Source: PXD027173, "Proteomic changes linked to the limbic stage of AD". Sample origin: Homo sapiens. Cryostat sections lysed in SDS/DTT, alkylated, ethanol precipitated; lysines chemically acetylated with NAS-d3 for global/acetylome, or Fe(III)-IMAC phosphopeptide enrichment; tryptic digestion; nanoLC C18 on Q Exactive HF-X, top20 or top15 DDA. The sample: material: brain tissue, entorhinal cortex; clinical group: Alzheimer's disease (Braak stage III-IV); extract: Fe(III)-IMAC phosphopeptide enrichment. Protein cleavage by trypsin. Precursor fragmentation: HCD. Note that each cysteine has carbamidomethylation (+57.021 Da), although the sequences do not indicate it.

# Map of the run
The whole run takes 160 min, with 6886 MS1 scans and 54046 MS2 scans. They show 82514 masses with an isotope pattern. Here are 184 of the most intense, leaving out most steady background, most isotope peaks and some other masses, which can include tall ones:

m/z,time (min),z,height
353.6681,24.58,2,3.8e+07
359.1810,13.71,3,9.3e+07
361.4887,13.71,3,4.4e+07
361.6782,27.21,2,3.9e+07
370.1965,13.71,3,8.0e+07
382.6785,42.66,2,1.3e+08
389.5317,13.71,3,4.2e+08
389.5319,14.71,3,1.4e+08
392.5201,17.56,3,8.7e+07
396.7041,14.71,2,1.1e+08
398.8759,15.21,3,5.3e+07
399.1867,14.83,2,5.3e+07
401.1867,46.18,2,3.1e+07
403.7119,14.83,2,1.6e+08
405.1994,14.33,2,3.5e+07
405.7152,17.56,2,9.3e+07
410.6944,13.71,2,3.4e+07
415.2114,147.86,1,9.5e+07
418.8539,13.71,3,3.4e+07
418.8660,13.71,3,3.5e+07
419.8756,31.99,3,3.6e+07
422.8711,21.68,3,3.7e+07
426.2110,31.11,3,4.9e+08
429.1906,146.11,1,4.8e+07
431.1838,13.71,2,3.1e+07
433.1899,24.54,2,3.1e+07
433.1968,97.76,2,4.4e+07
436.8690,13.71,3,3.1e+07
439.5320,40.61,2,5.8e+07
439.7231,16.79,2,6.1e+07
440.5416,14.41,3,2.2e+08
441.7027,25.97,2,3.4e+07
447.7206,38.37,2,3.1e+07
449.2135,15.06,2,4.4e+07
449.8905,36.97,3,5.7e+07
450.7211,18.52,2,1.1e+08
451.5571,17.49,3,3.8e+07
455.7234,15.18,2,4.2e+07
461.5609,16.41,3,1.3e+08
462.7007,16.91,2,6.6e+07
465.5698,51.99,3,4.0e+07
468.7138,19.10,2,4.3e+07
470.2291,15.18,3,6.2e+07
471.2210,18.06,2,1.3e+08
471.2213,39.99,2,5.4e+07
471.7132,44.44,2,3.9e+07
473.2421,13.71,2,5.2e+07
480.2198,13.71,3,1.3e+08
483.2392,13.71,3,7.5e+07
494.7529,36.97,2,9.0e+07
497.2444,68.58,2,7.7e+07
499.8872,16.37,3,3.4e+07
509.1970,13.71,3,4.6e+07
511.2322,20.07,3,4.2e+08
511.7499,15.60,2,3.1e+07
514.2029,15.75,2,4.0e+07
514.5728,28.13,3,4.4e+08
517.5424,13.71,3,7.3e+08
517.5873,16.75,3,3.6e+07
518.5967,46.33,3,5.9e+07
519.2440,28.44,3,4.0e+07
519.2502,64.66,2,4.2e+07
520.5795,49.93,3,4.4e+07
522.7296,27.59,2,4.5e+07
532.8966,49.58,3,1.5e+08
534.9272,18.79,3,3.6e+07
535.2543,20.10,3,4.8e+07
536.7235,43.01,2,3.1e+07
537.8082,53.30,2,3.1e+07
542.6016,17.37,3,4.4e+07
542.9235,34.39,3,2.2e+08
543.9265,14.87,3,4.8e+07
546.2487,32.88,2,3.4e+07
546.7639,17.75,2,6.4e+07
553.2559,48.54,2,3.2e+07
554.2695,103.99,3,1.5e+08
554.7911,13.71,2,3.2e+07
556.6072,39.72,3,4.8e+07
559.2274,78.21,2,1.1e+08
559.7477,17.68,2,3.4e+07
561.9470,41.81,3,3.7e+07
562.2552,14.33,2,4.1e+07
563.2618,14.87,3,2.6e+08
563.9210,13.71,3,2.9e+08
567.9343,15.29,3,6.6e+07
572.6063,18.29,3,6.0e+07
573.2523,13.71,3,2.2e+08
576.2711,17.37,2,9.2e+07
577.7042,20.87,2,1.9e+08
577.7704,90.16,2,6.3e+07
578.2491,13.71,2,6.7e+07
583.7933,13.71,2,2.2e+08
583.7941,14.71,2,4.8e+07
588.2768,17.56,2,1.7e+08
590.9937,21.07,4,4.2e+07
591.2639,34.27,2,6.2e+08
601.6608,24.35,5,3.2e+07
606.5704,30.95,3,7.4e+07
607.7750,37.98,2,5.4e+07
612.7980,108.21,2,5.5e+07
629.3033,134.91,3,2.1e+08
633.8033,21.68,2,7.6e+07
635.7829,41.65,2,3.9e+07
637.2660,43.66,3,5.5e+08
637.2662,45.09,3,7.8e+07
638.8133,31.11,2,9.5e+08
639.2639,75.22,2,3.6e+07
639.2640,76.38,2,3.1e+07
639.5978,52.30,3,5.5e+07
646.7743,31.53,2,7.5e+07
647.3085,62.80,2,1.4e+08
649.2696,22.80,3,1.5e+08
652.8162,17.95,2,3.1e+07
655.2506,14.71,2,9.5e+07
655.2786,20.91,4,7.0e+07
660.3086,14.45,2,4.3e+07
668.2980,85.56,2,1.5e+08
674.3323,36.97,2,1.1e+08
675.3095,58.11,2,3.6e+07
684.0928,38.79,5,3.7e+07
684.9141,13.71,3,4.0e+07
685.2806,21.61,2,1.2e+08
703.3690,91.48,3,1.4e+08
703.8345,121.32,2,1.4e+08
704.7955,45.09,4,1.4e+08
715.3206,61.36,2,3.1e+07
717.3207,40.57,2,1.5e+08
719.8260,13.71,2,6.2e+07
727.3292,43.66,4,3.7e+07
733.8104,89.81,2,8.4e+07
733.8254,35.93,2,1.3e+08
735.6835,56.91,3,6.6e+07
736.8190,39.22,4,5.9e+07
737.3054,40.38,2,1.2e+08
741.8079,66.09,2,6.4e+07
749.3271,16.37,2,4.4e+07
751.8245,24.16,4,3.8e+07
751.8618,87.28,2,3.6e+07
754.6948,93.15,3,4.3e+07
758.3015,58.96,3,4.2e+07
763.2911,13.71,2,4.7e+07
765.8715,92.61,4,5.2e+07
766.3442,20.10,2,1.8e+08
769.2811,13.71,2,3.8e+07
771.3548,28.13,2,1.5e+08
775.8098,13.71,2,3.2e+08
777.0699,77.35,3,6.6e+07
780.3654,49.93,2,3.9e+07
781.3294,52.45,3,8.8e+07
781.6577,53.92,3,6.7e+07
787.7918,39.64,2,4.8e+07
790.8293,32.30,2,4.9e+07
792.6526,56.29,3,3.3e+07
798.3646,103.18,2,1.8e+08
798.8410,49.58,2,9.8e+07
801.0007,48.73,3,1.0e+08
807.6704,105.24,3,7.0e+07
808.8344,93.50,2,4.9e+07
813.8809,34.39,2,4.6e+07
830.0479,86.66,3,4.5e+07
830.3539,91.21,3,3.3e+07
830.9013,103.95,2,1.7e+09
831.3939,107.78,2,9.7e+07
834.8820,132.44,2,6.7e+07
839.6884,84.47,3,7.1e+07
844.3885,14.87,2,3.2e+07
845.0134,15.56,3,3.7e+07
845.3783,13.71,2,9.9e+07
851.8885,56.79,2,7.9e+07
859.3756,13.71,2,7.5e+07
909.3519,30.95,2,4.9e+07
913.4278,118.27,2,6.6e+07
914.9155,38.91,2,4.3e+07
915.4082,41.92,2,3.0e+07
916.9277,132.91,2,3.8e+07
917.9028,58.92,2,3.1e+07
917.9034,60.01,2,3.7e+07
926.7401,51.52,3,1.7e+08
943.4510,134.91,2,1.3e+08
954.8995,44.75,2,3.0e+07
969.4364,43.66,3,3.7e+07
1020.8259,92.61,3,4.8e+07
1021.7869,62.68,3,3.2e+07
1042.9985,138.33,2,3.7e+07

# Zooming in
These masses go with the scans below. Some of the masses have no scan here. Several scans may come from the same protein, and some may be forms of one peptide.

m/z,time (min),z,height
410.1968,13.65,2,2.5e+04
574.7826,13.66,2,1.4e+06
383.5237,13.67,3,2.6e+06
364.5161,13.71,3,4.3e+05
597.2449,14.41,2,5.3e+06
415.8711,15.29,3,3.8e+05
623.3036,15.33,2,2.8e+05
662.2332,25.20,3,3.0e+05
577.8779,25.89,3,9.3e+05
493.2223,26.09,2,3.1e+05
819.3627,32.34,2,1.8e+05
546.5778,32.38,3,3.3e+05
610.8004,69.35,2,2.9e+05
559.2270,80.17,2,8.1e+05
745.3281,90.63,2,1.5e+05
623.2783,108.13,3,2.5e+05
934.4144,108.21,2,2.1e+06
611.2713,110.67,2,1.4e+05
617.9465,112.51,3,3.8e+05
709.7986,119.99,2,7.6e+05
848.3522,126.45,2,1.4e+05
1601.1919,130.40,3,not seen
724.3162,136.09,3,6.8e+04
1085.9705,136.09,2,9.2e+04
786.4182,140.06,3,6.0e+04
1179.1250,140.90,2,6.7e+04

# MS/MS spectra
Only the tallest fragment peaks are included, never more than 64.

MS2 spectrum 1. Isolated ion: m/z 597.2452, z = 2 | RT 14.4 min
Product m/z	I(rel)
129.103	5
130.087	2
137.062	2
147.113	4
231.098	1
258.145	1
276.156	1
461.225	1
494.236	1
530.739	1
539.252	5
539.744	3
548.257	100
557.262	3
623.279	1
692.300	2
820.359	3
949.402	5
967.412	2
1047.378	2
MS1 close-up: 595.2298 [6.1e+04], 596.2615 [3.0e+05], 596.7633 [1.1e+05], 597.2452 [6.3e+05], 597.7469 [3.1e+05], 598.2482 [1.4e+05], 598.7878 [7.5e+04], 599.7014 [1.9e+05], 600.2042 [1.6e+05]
Proposed peptides:
- SSYRES(ph)QEK, 0.99
Protein: Receptor-type tyrosine-protein phosphatase zeta (PTPRZ1, P23471)
Ion assignments: 147.11 y1, 276.16 y2, 494.24 b4, 623.28 b5, 1047.38 b8, 129.10 y1-H2O, 130.09 y1-NH3, 258.15 y2-H2O, 461.23 y7-H3PO4^2, 692.30 b6-H3PO4, 820.36 b7-H3PO4, 949.40 b8-H3PO4, 548.26 prec-H3PO4^2

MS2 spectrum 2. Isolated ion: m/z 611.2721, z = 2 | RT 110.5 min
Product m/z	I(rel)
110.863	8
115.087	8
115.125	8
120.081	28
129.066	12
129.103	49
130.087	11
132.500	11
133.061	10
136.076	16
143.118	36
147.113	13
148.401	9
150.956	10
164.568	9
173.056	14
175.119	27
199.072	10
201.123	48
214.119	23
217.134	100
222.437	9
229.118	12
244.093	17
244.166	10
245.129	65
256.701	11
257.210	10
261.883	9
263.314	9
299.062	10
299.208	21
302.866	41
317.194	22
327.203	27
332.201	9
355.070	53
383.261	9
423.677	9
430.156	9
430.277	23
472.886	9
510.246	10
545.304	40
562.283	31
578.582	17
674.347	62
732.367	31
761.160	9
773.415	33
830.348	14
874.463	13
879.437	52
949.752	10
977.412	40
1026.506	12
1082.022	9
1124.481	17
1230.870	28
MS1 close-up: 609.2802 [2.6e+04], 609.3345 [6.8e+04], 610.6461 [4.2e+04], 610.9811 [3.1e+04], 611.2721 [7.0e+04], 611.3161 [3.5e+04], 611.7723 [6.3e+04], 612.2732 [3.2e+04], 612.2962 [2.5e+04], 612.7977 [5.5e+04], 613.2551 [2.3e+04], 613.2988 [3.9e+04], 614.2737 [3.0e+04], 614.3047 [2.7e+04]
Proposed peptides:
- PFFGNTFS(ph)PK, 0.75
- PFFGNT(ph)FSPK, 0.20
Same sequence; the site is what is uncertain.
Protein: Protein chibby homolog 1 (CBY1, Q9Y3M2)
Ion assignments (best match): 147.11 y1, 244.17 y2, 830.35 y7, 977.41 y8, 1124.48 y9, 245.13 b2, 129.10 y1-H2O, 130.09 y1-NH3, 732.37 y7-H3PO4, 879.44 y8-H3PO4, 1026.51 y9-H3PO4, 217.13 a2, 562.28 prec-H3PO4^2, 120.08 immonium F

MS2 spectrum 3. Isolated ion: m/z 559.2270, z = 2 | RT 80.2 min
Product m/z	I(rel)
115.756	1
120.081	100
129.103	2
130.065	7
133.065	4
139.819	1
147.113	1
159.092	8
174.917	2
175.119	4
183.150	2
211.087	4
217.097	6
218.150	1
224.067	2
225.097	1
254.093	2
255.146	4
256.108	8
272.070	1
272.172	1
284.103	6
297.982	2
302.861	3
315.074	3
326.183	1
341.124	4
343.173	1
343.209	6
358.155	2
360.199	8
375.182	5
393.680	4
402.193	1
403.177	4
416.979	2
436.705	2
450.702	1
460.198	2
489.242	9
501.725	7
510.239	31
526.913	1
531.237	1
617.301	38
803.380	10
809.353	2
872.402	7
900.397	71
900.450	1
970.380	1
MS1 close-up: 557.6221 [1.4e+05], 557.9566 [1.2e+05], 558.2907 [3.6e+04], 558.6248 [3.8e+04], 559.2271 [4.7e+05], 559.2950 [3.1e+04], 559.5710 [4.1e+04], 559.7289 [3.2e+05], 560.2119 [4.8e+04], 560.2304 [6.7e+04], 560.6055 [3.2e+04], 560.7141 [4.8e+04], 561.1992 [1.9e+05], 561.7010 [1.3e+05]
Proposed peptides:
- FS(ph)WGAEGQR, 0.99
Protein: Myelin basic protein (MBP, P02686)
Ion assignments: 175.12 y1, 360.20 y3, 489.24 y4, 617.30 y6, 803.38 y7, 402.19 y7^2, 970.38 y8, 315.07 b2, 343.17 y3-NH3, 393.68 y7-NH3^2, 872.40 y8-H3PO4, 436.71 y8-H3PO4^2, 217.10 b2-H3PO4, 403.18 b3-H3PO4, 460.20 b4-H3PO4, 531.24 b5-H3PO4, 510.24 prec-H3PO4^2, 120.08 immonium F, 159.09 immonium W

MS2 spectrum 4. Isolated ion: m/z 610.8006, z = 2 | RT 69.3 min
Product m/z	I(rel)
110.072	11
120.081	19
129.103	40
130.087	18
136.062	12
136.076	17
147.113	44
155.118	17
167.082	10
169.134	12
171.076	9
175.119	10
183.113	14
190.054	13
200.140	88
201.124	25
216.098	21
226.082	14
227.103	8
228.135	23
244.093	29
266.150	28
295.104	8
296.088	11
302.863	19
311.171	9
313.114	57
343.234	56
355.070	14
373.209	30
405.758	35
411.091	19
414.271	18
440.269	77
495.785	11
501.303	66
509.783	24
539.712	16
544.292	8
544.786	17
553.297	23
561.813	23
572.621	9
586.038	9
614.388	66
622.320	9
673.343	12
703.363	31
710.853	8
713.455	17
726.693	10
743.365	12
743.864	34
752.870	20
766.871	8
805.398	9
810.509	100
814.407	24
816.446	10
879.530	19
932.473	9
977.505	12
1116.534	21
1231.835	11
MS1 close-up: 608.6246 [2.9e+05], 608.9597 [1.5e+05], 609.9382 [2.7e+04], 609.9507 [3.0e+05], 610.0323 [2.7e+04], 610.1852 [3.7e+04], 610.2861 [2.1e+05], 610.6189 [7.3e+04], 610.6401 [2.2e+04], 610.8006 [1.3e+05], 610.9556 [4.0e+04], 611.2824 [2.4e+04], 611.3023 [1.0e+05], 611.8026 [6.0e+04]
Proposed peptides:
- NES(ph)PVISAPVK, 0.99
Protein: Microtubule-associated protein 6 (MAP6, Q96JE9)
Ion assignments: 147.11 y1, 343.23 y3, 414.27 y4, 501.30 y5, 614.39 y6, 713.46 y7, 810.51 y8, 405.76 y8^2, 977.51 y9, 244.09 b2, 411.09 b3, 129.10 y1-H2O, 130.09 y1-NH3, 879.53 y9-H3PO4, 440.27 y9-H3PO4^2, 226.08 b2-H2O, 313.11 b3-H3PO4, 622.32 b6-H3PO4, 216.10 a2, 561.81 prec-H3PO4^2, 183.11 internal IS-H2O, 201.12 internal IS

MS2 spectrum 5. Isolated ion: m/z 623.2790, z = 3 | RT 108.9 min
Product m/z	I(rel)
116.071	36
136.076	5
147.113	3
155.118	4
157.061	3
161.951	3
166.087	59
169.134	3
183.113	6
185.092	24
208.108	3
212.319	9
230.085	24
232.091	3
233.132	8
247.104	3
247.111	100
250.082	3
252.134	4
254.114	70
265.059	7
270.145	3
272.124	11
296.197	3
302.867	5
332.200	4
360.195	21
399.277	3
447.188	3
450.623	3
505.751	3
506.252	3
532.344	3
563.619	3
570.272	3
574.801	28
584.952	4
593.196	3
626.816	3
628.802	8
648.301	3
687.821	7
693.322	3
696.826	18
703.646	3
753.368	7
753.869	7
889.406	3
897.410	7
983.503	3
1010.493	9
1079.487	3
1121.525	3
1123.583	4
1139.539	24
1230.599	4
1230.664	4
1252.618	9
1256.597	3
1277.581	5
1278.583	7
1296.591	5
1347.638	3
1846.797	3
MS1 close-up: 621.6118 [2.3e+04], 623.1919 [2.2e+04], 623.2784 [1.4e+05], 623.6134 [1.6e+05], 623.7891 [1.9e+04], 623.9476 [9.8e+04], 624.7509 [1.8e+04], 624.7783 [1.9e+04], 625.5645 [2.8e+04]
Proposed peptides:
- VM(ox)IPTAPHTEYIESS(ph)P, 0.85
- another sequence or form, 0.15
Protein: Microtubule-associated protein 6 (MAP6, Q96JE9)
Ion assignments: 116.07 y1, 247.11 b2, 360.20 b3, 1256.60 b11, 628.80 b11^2, 185.09 y2-H3PO4, 265.06 y2-H2O, 272.12 y3-H3PO4, 183.11 b2-CH4SO, 296.20 b3-CH4SO, 332.20 a3, 252.13 internal PTA-H2O, 270.15 internal PTA, 136.08 immonium Y

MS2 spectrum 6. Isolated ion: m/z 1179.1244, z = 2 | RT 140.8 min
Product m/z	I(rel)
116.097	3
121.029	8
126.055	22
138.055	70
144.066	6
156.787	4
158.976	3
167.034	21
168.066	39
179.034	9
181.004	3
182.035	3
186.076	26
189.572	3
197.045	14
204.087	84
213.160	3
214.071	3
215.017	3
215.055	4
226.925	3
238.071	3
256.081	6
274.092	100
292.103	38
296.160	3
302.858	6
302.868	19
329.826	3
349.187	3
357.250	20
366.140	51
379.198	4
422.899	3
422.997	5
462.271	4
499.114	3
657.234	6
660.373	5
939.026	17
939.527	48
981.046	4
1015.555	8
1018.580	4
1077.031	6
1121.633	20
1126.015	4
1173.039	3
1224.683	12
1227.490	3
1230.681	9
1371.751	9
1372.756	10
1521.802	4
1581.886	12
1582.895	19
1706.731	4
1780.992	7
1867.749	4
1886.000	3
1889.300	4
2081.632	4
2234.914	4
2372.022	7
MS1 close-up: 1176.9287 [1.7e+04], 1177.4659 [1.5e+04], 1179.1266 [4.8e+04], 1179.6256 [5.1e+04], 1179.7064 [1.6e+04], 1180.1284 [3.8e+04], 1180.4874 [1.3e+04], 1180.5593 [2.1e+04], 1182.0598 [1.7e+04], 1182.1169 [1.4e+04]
Proposed peptides:
- VIST(ph)PPTPIFPISDDVGAIPIK, 0.70
- VIS(ph)TPPTPIFPISDDVGAIPIK, 0.15
Same sequence; the site is what is uncertain.
Protein: Receptor-type tyrosine-protein phosphatase zeta (PTPRZ1, P23471)
Ion assignments (best match): 357.25 y3, 1224.68 y12, 1371.75 y13, 1581.89 y15, 939.03 y18^2, 213.16 b2, 1372.76 y13 M+1, 1582.90 y15 M+1

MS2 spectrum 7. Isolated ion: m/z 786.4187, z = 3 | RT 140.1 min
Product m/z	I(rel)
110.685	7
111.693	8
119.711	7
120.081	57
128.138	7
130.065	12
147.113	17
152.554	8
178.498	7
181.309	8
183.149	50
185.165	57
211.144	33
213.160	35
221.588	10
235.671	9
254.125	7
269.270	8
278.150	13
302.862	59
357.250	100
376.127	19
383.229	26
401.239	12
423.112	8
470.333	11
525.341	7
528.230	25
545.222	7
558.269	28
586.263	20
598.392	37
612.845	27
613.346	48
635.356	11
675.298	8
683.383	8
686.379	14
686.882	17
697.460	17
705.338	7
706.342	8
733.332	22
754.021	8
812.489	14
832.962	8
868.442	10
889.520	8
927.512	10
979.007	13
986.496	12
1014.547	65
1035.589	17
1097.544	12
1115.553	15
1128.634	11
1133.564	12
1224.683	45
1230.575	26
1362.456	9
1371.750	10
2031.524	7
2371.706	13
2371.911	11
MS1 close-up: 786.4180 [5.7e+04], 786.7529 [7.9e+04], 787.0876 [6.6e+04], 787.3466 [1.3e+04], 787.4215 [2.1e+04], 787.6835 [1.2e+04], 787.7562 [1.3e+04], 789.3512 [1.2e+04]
Proposed peptides:
- VISTPPT(ph)PIFPISDDVGAIPIK, 0.99
Protein: Receptor-type tyrosine-protein phosphatase zeta (PTPRZ1, P23471)
Ion assignments: 147.11 y1, 357.25 y3, 470.33 y4, 235.67 y4^2, 598.39 y6, 697.46 y7, 812.49 y8, 927.51 y9, 1014.55 y10, 1224.68 y12, 612.85 y12^2, 1371.75 y13, 686.38 y13^2, 979.01 y18^2, 213.16 b2, 401.24 b4, 986.50 b9, 1133.56 b10, 832.96 y16-H3PO4^2, 383.23 b4-H2O, 1035.59 b10-H3PO4, 1115.55 b10-H2O, 185.17 a2, 183.15 internal PI-CO, 211.14 internal PI, 376.13 internal PPT(ph), 528.23 internal PISDD, 586.26 internal PPT(ph)PI, 733.33 internal PPT(ph)PIF, 120.08 immonium F, 686.88 y13^2 M+1

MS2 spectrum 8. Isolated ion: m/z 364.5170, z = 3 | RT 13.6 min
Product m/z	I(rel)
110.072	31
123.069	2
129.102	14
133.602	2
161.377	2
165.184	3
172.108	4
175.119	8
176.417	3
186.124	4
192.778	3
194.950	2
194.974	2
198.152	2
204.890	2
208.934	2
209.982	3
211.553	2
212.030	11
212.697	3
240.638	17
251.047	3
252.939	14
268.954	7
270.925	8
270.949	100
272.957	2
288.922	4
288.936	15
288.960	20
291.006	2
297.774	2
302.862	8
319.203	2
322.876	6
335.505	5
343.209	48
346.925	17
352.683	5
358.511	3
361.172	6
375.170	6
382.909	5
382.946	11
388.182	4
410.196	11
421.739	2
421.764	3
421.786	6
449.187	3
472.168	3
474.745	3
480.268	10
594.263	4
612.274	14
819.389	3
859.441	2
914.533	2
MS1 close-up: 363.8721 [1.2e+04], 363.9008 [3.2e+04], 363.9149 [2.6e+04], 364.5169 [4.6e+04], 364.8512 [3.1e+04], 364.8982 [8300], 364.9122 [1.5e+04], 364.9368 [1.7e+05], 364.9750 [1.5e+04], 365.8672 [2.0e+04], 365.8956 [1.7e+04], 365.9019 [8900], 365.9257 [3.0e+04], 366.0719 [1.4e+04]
Proposed peptides:
- SGKDSHHPAR, 0.98
Protein: Myelin basic protein (MBP, P02686)
Ion assignments: 175.12 y1, 343.21 y3, 172.11 y3^2, 480.27 y4, 240.64 y4^2, 352.68 y6^2, 819.39 y7, 410.20 y7^2, 335.51 y9^3, 388.18 b4, 612.27 b6, 375.17 b7^2, 594.26 b6-H2O, 358.51 prec-H2O^3, 110.07 immonium H

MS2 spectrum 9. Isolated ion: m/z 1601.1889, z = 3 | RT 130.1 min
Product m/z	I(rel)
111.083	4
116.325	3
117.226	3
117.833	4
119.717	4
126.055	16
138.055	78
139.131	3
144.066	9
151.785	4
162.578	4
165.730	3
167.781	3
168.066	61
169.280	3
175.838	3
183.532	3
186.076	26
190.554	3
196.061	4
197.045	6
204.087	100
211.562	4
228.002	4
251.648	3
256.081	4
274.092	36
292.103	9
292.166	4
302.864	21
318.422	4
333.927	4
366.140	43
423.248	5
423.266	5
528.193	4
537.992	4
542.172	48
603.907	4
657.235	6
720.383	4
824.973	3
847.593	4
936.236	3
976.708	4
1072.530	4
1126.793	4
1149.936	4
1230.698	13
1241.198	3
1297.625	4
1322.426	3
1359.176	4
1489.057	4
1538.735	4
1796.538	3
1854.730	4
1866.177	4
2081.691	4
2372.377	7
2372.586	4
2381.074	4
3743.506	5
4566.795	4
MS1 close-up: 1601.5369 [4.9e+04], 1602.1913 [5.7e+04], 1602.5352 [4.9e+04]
Proposed peptides: none found

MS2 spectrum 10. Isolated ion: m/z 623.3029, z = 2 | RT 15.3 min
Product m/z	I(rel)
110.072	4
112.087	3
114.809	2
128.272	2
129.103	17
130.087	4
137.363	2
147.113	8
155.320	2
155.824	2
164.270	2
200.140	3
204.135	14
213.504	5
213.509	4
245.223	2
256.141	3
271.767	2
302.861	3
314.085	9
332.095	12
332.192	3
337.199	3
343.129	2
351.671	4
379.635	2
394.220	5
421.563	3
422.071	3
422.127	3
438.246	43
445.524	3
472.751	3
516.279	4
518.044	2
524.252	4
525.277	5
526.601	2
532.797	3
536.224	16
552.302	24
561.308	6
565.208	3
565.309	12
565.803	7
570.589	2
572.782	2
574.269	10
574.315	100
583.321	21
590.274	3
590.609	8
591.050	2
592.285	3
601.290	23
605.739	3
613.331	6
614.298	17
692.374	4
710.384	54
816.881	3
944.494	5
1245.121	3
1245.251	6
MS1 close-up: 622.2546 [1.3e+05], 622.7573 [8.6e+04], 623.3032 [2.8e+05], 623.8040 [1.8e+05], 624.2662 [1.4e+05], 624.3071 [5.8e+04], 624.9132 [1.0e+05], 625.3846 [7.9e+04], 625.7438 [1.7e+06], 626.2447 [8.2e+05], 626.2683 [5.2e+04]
Proposed peptides:
- TPRT(ph)PPPSQGK, 0.75
- T(ph)PRTPPPSQGK, 0.20
Same sequence; the site is what is uncertain.
Protein: Myelin basic protein (MBP, P02686)
Ion assignments (best match): 147.11 y1, 204.14 y2, 332.19 y3, 516.28 y5, 613.33 y6, 710.38 y7, 524.25 y9^2, 572.78 y10^2, 536.22 b4, 129.10 y1-H2O, 130.09 y1-NH3, 692.37 y7-H2O, 337.20 b3-H2O, 438.25 b4-H3PO4, 944.49 b9-H3PO4, 472.75 b9-H3PO4^2, 574.32 prec-H3PO4^2, 614.30 prec-H2O^2, 112.09 immonium R-NH3

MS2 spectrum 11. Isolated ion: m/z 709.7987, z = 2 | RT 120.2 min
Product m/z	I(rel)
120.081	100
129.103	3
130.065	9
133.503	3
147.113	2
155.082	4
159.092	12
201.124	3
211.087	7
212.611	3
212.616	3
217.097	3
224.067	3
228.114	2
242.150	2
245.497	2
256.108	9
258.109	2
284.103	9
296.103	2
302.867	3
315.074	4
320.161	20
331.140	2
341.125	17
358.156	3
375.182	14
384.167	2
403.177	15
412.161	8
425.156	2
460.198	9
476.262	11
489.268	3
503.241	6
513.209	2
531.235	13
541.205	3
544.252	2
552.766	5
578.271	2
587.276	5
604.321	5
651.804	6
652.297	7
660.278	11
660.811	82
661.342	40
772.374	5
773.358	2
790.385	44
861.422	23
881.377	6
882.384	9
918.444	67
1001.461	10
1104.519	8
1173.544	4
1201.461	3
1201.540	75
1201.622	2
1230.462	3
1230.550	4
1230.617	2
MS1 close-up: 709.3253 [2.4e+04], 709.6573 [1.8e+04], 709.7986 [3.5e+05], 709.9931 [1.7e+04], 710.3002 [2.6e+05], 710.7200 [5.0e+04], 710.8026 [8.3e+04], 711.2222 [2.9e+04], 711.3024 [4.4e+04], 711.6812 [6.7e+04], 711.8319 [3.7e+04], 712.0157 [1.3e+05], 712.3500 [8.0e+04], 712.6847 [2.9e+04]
Against scan 3, the neutral mass is about 301.14 Da heavier. The peaks in common include that scan's b2. Shifted by that mass: that scan's y1 to 476.26 (y4 here), y3 to 661.34 (y6 here), y4 to 790.39 (y7 here), y6 to 918.44 (y9 here), y7 to 1104.52 (y10 here).
Proposed peptides:
- FS(ph)WGAEGQRPGF, 0.99
Protein: Myelin basic protein (MBP, P02686)
Ion assignments: 320.16 y3, 476.26 y4, 604.32 y5, 661.34 y6, 790.39 y7, 861.42 y8, 918.44 y9, 1104.52 y10, 552.77 y10^2, 315.07 b2, 772.37 y7-H2O, 773.36 y7-NH3, 544.25 y10-NH3^2, 1173.54 y11-H3PO4, 587.28 y11-H3PO4^2, 217.10 b2-H3PO4, 403.18 b3-H3PO4, 460.20 b4-H3PO4, 531.24 b5-H3PO4, 660.28 b6-H3PO4, 1001.46 b9-H3PO4, 578.27 b11-H3PO4^2, 660.81 prec-H3PO4^2, 155.08 internal PG, 258.11 internal GAE, 120.08 immonium F, 159.09 immonium W

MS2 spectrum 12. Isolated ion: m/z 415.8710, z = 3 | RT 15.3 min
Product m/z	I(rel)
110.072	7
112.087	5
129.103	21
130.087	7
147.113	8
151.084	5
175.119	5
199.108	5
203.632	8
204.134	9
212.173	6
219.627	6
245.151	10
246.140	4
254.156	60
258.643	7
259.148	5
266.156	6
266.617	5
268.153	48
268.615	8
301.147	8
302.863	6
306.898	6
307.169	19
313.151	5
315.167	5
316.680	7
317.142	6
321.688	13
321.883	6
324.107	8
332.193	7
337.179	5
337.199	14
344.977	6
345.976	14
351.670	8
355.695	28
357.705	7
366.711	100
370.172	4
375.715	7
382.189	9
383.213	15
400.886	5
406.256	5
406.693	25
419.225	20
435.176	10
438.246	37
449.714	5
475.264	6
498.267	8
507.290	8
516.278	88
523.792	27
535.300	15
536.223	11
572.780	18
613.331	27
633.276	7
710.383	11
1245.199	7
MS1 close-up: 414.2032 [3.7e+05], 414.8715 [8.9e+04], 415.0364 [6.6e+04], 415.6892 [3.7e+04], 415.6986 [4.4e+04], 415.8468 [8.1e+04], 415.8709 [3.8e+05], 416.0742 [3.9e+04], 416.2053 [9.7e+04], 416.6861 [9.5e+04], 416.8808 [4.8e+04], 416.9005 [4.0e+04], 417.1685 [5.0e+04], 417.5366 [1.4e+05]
Proposed peptides:
- TPRT(ph)PPPSQGK, 0.75
- T(ph)PRTPPPSQGK, 0.25
Same sequence; the site is what is uncertain.
Protein: Myelin basic protein (MBP, P02686)
Ion assignments (best match): 147.11 y1, 204.13 y2, 332.19 y3, 419.23 y4, 516.28 y5, 258.64 y5^2, 613.33 y6, 307.17 y6^2, 710.38 y7, 355.70 y7^2, 572.78 y10^2, 382.19 y10^3, 199.11 b2, 536.22 b4, 268.62 b4^2, 633.28 b5, 317.14 b5^2, 129.10 y1-H2O, 130.09 y1-NH3, 315.17 y3-NH3, 498.27 y5-H2O, 475.26 y9-H3PO4^2, 523.79 y10-H3PO4^2, 337.20 b3-H2O, 438.25 b4-H3PO4, 219.63 b4-H3PO4^2, 535.30 b5-H3PO4, 268.15 b5-H3PO4^2, 316.68 b6-H3PO4^2, 383.21 prec-H3PO4^3, 313.15 internal PSQ, 370.17 internal PSQG, 435.18 internal PRT(ph), 112.09 immonium R-NH3

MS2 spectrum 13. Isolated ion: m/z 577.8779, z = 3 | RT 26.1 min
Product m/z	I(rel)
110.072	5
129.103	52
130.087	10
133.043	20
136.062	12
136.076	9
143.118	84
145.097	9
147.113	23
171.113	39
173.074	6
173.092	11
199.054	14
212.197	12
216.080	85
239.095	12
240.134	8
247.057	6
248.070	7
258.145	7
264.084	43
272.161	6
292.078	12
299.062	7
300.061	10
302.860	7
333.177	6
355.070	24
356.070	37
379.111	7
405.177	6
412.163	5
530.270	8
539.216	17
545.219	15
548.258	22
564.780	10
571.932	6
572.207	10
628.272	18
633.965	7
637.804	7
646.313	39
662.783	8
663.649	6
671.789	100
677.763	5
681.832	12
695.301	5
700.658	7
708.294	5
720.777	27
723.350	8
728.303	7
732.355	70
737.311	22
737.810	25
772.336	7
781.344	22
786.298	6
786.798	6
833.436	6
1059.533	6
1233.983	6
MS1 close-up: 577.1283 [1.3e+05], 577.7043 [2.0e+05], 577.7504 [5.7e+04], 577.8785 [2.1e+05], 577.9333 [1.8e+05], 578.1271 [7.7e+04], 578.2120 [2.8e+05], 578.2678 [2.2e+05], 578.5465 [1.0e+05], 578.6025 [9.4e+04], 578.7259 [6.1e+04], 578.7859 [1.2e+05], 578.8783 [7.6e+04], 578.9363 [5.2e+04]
Proposed peptides:
- CMSCS(ph)SYRESQEK, 0.35
- CMSCSSYRES(ph)QEK, 0.30
- CMSCSS(ph)YRESQEK, 0.25
Same sequence; the site is what is uncertain.
Protein: Receptor-type tyrosine-protein phosphatase zeta (PTPRZ1, P23471)
Ion assignments (best match): 147.11 y1, 720.78 y11^2, 786.30 y12^2, 292.08 b2, 379.11 b3, 129.10 y1-H2O, 130.09 y1-NH3, 258.15 y2-H2O, 548.26 y9-H3PO4^2, 628.27 y10-H3PO4^2, 671.79 y11-H3PO4^2, 737.31 y12-H3PO4^2, 133.04 a1, 264.08 a2, 545.22 prec-H3PO4^3, 572.21 prec-NH3^3, 136.08 immonium Y, 737.81 y12-H3PO4^2 M+1, 786.80 y12^2 M+1

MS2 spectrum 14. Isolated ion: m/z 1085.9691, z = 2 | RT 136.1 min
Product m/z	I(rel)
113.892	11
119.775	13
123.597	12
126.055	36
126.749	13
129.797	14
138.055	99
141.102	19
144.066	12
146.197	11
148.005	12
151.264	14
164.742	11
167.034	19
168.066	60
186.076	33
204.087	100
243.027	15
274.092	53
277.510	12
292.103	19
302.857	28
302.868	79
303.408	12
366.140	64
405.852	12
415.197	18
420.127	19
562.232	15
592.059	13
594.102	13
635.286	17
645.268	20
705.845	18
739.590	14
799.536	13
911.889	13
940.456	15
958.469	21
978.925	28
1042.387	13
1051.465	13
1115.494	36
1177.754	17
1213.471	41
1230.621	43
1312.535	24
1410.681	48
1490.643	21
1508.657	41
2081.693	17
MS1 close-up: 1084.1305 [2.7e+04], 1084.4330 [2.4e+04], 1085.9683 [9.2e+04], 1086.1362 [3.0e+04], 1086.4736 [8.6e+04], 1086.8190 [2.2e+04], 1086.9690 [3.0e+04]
Proposed peptides:
- IWDM(ox)TPVVGCSLATGFS(ph)PH, 0.90
Protein: WD repeat and FYVE domain-containing protein 1 (WDFY1, Q8IWB7)
Ion assignments: 420.13 y3, 1213.47 y11, 1312.54 y12, 1508.66 y14, 415.20 b3, 562.23 b4, 958.47 b8, 1115.49 y11-H3PO4, 1410.68 y14-H3PO4, 1490.64 y14-H2O, 705.85 y14-H3PO4^2, 645.27 b5-H2O, 940.46 b8-H2O

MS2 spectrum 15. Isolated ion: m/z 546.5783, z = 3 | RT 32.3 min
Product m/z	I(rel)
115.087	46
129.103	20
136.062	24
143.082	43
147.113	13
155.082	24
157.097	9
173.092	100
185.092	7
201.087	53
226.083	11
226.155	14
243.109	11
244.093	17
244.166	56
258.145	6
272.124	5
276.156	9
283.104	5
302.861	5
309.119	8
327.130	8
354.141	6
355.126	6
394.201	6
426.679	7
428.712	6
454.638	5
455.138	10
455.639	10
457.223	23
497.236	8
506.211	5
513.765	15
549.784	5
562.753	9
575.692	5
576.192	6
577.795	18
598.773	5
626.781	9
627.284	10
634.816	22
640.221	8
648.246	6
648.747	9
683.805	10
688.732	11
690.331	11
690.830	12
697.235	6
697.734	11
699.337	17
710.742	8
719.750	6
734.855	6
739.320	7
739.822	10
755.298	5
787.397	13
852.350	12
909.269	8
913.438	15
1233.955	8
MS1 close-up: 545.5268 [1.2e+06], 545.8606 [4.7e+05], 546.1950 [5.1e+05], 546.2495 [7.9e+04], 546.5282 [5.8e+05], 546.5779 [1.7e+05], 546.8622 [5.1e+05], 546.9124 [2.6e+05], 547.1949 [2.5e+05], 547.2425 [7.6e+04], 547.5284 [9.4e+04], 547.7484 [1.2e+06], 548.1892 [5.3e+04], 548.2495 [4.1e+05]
Proposed peptides:
- AAENGALGS(ph)PEREEK, 0.99
Protein: Serine/threonine-protein kinase LMTK3 (LMTK3, Q96Q04)
Ion assignments: 147.11 y1, 276.16 y2, 787.40 y6, 394.20 y6^2, 506.21 y8^2, 562.75 y9^2, 626.78 y11^2, 683.81 y12^2, 143.08 b2, 272.12 b3, 129.10 y1-H2O, 258.15 y2-H2O, 428.71 y7-H3PO4^2, 913.44 y8-H3PO4, 457.22 y8-H3PO4^2, 513.77 y9-H3PO4^2, 577.80 y11-H3PO4^2, 634.82 y12-H3PO4^2, 699.34 y13-H3PO4^2, 739.32 y13-H2O^2, 734.86 y14-H3PO4^2, 115.09 a2, 243.11 internal NGA, 627.28 y11^2 M+1, 739.82 y13-H2O^2 M+1

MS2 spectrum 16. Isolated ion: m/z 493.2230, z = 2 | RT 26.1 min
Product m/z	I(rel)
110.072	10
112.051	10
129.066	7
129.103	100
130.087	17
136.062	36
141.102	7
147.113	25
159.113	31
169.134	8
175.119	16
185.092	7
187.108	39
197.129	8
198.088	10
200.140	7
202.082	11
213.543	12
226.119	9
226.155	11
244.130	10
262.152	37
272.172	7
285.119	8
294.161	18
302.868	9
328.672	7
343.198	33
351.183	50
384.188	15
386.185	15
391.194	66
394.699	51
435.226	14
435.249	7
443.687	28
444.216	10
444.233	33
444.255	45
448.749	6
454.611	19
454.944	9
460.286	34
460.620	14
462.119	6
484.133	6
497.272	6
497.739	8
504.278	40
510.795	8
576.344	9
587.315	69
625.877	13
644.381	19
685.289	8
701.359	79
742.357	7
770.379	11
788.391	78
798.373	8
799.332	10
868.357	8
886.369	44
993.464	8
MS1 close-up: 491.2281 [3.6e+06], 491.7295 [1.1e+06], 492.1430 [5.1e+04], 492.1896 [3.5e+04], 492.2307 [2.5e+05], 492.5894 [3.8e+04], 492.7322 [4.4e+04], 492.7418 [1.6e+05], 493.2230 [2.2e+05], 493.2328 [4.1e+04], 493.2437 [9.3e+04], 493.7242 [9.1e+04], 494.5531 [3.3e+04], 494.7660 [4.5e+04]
Proposed peptides:
- VSNT(ph)LESR, 0.99
Protein: V-type proton ATPase subunit E 1 (ATP6V1E1, P36543) (or a close relative)
Ion assignments: 175.12 y1, 262.15 y2, 391.19 y3, 504.28 y4, 685.29 y5, 799.33 y6, 886.37 y7, 443.69 y7^2, 187.11 b2, 244.13 y4-NH3^2, 587.32 y5-H3PO4, 294.16 y5-H3PO4^2, 701.36 y6-H3PO4, 351.18 y6-H3PO4^2, 788.39 y7-H3PO4, 868.36 y7-H2O, 394.70 y7-H3PO4^2, 384.19 b4-H3PO4, 497.27 b5-H3PO4, 159.11 a2, 444.23 prec-H3PO4^2, 202.08 internal SN

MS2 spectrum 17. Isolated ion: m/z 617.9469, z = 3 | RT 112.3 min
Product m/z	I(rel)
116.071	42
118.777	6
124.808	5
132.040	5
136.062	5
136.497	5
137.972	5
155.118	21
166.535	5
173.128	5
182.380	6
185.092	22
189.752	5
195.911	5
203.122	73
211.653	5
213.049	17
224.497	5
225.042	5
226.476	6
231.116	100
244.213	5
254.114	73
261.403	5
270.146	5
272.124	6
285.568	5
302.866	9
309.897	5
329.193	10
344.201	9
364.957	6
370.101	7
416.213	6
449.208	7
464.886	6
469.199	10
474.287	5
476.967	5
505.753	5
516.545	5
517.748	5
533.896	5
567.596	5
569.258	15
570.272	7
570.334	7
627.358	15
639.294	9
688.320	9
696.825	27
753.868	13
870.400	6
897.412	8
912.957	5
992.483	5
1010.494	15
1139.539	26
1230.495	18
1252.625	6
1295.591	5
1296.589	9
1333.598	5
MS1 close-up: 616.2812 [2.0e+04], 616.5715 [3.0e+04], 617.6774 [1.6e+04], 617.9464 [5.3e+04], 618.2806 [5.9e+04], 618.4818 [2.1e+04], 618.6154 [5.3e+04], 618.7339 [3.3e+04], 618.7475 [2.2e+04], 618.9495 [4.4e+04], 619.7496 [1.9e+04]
Compared with scan 5, the neutral mass is about 16.00 Da lighter. The peaks in common include scan 5's y1. Moved by the same mass: that scan's b2 to 231.12, b3 to 344.20.
Proposed peptides:
- VMIPTAPHTEYIESS(ph)P, 0.70
- VMIPTAPHTEYIES(ph)SP, 0.10
- VMIPTAPHT(ph)EYIESSP, 0.05
- another sequence or form, 0.15
Same sequence; the site is what is uncertain.
Protein: Microtubule-associated protein 6 (MAP6, Q96JE9)
Ion assignments (best match): 116.07 y1, 370.10 y3, 231.12 b2, 344.20 b3, 185.09 y2-H3PO4, 272.12 y3-H3PO4, 203.12 a2, 270.15 internal PTA

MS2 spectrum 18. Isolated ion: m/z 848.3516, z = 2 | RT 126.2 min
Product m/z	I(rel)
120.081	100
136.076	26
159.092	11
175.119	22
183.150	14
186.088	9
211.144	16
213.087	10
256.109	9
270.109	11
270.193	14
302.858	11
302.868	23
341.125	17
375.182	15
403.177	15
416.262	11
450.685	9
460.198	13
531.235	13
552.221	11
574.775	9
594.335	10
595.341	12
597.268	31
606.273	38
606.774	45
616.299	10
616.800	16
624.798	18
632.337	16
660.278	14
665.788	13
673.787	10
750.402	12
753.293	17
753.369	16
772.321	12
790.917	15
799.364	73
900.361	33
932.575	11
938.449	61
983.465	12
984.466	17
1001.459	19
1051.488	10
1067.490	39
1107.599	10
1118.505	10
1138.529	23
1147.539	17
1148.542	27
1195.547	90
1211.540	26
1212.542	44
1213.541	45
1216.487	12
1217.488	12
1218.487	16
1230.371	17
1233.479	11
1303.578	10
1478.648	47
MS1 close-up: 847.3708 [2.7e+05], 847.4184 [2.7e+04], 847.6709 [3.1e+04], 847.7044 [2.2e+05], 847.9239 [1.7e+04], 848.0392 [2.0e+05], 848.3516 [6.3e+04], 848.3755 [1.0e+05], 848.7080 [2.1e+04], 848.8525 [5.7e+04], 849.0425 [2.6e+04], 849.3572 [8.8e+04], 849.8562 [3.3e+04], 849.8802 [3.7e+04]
Relative to scan 11, this peptide measures about 277.11 Da heavier. Shifted by that mass: scan 11's y3 to 597.27 (y6 here), y4 to 753.37 (y7 here), y6 to 938.45 (y9 here), y7 to 1067.49 (y10 here), y8 to 1138.53 (y11 here).
Proposed peptides:
- FS(ph)WGAEGQRPGFGYG, 0.90
Protein: Myelin basic protein (MBP, P02686)
Ion assignments: 597.27 y6, 753.37 y7, 938.45 y9, 1067.49 y10, 1138.53 y11, 1195.55 y12, 403.18 b3-H3PO4, 460.20 b4-H3PO4, 531.24 b5-H3PO4, 660.28 b6-H3PO4, 1001.46 b9-H3PO4, 799.36 prec-H3PO4^2, 120.08 immonium F, 136.08 immonium Y, 159.09 immonium W

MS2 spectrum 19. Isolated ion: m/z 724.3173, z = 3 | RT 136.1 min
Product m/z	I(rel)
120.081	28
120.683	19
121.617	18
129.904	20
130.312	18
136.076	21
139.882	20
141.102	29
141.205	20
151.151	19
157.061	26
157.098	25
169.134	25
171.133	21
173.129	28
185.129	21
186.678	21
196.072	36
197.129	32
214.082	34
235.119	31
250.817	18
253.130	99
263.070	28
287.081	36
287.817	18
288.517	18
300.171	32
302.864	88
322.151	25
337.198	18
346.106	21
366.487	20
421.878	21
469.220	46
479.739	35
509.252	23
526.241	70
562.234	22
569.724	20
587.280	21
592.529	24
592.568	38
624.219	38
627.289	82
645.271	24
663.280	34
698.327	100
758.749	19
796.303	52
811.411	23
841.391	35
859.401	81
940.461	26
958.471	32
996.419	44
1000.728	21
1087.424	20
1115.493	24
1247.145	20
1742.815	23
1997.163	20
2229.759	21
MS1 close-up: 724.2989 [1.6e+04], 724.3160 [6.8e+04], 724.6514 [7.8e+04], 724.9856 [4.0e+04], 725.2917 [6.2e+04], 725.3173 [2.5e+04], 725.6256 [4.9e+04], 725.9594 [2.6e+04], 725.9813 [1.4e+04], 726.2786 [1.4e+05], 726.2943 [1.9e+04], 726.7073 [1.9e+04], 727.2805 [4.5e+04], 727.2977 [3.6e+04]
Proposed peptides:
- IWDM(ox)TPVVGCSLATGFS(ph)PH, 0.99
Protein: WD repeat and FYVE domain-containing protein 1 (WDFY1, Q8IWB7)
Ion assignments: 253.13 y2, 624.22 y5, 796.30 y7, 996.42 y9, 300.17 b2, 562.23 b4, 663.28 b5, 859.40 b7, 958.47 b8, 235.12 y2-H2O, 322.15 y3-H3PO4, 469.22 y4-H3PO4, 526.24 y5-H3PO4, 627.29 y6-H3PO4, 698.33 y7-H3PO4, 811.41 y8-H3PO4, 569.72 y10-H2O^2, 1115.49 y11-H3PO4, 645.27 b5-H2O, 841.39 b7-H2O, 940.46 b8-H2O, 157.10 internal VG, 169.13 internal PV-CO, 185.13 internal LA, 197.13 internal PV, 263.07 internal DM(ox), 120.08 immonium F

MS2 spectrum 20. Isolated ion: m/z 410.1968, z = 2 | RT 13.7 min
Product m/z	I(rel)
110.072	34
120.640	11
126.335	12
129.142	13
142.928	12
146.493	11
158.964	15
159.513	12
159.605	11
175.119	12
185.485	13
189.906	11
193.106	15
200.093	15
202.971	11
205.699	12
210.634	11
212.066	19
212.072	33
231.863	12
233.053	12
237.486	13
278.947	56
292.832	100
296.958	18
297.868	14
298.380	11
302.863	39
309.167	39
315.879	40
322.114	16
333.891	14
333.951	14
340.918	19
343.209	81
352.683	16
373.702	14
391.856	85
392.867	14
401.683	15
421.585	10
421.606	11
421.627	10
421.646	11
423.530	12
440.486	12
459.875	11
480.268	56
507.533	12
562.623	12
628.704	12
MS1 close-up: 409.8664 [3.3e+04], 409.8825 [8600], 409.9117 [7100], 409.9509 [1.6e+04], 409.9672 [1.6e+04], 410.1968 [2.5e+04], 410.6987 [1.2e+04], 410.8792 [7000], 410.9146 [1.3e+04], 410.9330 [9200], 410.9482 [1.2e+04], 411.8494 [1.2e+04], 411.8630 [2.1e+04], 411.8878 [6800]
Compared with scan 8, this peptide measures about 272.15 Da lighter. Shared peaks include scan 8's y1, y3, y4 and y6^2.
Proposed peptides:
- DSHHPAR, 0.99
Protein: Myelin basic protein (MBP, P02686)
Ion assignments: 175.12 y1, 343.21 y3, 480.27 y4, 309.17 y5^2, 352.68 y6^2, 322.11 b3-H2O, 401.68 prec-NH3^2, 110.07 immonium H

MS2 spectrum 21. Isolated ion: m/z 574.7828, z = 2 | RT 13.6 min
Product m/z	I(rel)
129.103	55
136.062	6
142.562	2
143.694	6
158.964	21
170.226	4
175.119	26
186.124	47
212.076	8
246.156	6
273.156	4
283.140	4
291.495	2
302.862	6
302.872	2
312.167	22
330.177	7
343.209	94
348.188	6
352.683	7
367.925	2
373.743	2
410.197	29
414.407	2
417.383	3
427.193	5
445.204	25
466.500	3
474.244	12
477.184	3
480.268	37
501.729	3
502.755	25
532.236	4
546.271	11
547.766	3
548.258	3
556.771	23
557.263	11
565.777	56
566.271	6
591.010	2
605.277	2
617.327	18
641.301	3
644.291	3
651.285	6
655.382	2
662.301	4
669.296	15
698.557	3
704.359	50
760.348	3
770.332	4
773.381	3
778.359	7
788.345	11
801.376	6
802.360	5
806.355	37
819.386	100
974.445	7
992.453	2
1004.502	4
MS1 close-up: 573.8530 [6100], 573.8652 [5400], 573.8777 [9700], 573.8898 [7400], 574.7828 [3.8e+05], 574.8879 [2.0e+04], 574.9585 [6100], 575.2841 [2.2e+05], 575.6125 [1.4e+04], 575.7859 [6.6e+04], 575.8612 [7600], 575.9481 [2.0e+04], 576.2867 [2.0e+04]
Compared with scan 8, this peptide measures about 57.02 Da heavier. Shared peaks include scan 8's y1, y3, y4, y6^2, y7 and y7^2. Moved by the same mass: that scan's b4 to 445.20 (b5 here), b6 to 669.30 (b7 here).
Proposed peptides:
- GSGKDSHHPAR, 0.99
Protein: Myelin basic protein (MBP, P02686)
Ion assignments: 175.12 y1, 246.16 y2, 343.21 y3, 480.27 y4, 617.33 y5, 704.36 y6, 352.68 y6^2, 819.39 y7, 410.20 y7^2, 474.24 y8^2, 1004.50 y9, 502.76 y9^2, 546.27 y10^2, 330.18 b4, 445.20 b5, 532.24 b6, 669.30 b7, 806.36 b8, 974.45 b10, 801.38 y7-H2O, 802.36 y7-NH3, 312.17 b4-H2O, 427.19 b5-H2O, 651.29 b7-H2O, 788.35 b8-H2O, 641.30 a7, 778.36 a8, 565.78 prec-H2O^2, 566.27 prec-NH3^2, 186.12 internal GK, 273.16 internal SGK, 477.18 internal DSHH

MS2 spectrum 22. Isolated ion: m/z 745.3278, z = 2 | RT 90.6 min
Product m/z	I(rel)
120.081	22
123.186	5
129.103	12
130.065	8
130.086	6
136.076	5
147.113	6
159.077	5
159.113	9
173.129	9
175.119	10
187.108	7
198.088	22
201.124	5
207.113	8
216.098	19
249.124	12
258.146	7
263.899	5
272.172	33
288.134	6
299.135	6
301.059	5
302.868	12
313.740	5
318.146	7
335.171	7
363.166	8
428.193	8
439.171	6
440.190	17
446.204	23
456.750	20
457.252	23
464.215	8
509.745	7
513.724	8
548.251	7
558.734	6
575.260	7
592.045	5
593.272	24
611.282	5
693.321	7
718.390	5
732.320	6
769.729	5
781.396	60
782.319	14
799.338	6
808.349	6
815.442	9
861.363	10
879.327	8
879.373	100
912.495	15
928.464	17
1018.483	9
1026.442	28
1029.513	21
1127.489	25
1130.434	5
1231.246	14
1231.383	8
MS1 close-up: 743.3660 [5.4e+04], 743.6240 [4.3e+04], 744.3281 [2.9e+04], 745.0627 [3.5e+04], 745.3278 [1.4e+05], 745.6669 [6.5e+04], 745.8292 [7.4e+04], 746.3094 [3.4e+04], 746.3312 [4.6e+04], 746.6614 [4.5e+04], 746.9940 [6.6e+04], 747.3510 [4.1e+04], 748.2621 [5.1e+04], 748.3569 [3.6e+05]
Proposed peptides:
- GSAFTFPSQQS(ph)PR, 0.99
Protein: Potassium voltage-gated channel subfamily KQT member 3 (KCNQ3, O43525)
Ion assignments: 175.12 y1, 272.17 y2, 439.17 y3, 782.32 y6, 879.37 y7, 440.19 y7^2, 1026.44 y8, 513.72 y8^2, 1127.49 y9, 216.10 b3, 363.17 b4, 464.22 b5, 611.28 b6, 781.40 y7-H3PO4, 861.36 y7-H2O, 928.46 y8-H3PO4, 1029.51 y9-H3PO4, 198.09 b3-H2O, 446.20 b5-H2O, 593.27 b6-H2O, 335.17 a4, 159.08 internal SA, 249.12 internal FT, 120.08 immonium F

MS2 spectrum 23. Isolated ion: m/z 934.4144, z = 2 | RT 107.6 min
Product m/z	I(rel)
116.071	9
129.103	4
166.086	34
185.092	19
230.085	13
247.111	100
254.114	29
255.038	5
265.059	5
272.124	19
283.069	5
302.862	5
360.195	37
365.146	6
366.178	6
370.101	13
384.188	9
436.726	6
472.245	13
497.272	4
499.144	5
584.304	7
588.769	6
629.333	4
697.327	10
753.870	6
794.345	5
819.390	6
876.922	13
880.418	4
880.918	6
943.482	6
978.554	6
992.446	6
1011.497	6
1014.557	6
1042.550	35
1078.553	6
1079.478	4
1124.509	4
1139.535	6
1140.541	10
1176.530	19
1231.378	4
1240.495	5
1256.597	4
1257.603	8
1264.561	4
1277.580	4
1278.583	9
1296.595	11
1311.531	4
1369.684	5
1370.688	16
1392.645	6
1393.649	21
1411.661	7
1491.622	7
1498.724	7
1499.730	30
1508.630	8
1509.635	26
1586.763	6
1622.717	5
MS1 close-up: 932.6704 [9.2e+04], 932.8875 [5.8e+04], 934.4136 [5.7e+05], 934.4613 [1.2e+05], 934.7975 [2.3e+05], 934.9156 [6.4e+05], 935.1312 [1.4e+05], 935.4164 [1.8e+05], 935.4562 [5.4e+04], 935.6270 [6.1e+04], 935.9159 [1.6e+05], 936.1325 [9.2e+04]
Same neutral mass as scan 5, in a different charge state. Shared peaks include scan 5's b2, b3, b11 and y1.
Proposed peptides:
- VM(ox)IPTAPHTEYIESS(ph)P, 0.99
Protein: Microtubule-associated protein 6 (MAP6, Q96JE9)
Ion assignments: 116.07 y1, 283.07 y2, 370.10 y3, 499.14 y4, 1508.63 y13, 247.11 b2, 360.20 b3, 629.33 b6, 1256.60 b11, 1369.68 b12, 1498.72 b13, 185.09 y2-H3PO4, 265.06 y2-H2O, 272.12 y3-H3PO4

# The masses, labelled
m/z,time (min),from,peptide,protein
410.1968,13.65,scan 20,DSHHPAR,MBP
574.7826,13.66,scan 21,GSGKDSHHPAR,MBP
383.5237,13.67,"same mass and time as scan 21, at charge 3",GSGKDSHHPAR,MBP
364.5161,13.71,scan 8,SGKDSHHPAR,MBP
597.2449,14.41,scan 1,SSYRES(ph)QEK,PTPRZ1
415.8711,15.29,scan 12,TPRT(ph)PPPSQGK (site uncertain),MBP
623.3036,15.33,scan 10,TPRT(ph)PPPSQGK (site uncertain),MBP
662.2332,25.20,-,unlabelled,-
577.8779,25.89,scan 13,CMSCS(ph)SYRESQEK (site uncertain),PTPRZ1
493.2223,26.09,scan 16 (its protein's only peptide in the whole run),VSNT(ph)LESR,ATP6V1E1 (or a close relative) (rests on one peptide)
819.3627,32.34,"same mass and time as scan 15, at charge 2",AAENGALGS(ph)PEREEK,LMTK3
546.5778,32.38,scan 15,AAENGALGS(ph)PEREEK,LMTK3
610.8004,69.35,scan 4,NES(ph)PVISAPVK,MAP6
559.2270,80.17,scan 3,FS(ph)WGAEGQR,MBP
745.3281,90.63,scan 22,GSAFTFPSQQS(ph)PR,KCNQ3
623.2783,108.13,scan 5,VM(ox)IPTAPHTEYIESS(ph)P,MAP6
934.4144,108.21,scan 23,VM(ox)IPTAPHTEYIESS(ph)P,MAP6
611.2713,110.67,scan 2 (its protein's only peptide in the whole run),PFFGNTFS(ph)PK (site uncertain),CBY1 (rests on one peptide)
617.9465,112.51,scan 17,VMIPTAPHTEYIESS(ph)P (site uncertain),MAP6
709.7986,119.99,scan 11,FS(ph)WGAEGQRPGF,MBP
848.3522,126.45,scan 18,FS(ph)WGAEGQRPGFGYG,MBP
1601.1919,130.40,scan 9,unlabelled,-
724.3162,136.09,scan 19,IWDM(ox)TPVVGCSLATGFS(ph)PH,WDFY1
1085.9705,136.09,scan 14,IWDM(ox)TPVVGCSLATGFS(ph)PH,WDFY1
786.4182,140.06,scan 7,VISTPPT(ph)PIFPISDDVGAIPIK,PTPRZ1
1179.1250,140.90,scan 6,VIST(ph)PPTPIFPISDDVGAIPIK (site uncertain),PTPRZ1

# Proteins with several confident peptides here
- Scans 1, 6, 7 and 13: 3 peptides of Receptor-type tyrosine-protein phosphatase zeta (PTPRZ1, P23471). These scans cover residues 1442-1454 and 1681-1702 of its 2315 residues.
- Scans 3, 8, 10, 11, 12, 18, 20 and 21: 7 peptides of Myelin basic protein (MBP, P02686). These scans cover residues 189-199, 229-239 and 248-262 of its 304 residues.
- Scans 4, 5, 17 and 23: 2 peptides of Microtubule-associated protein 6 (MAP6, Q96JE9). These scans cover residues 517-527 and 798-813 of its 813 residues.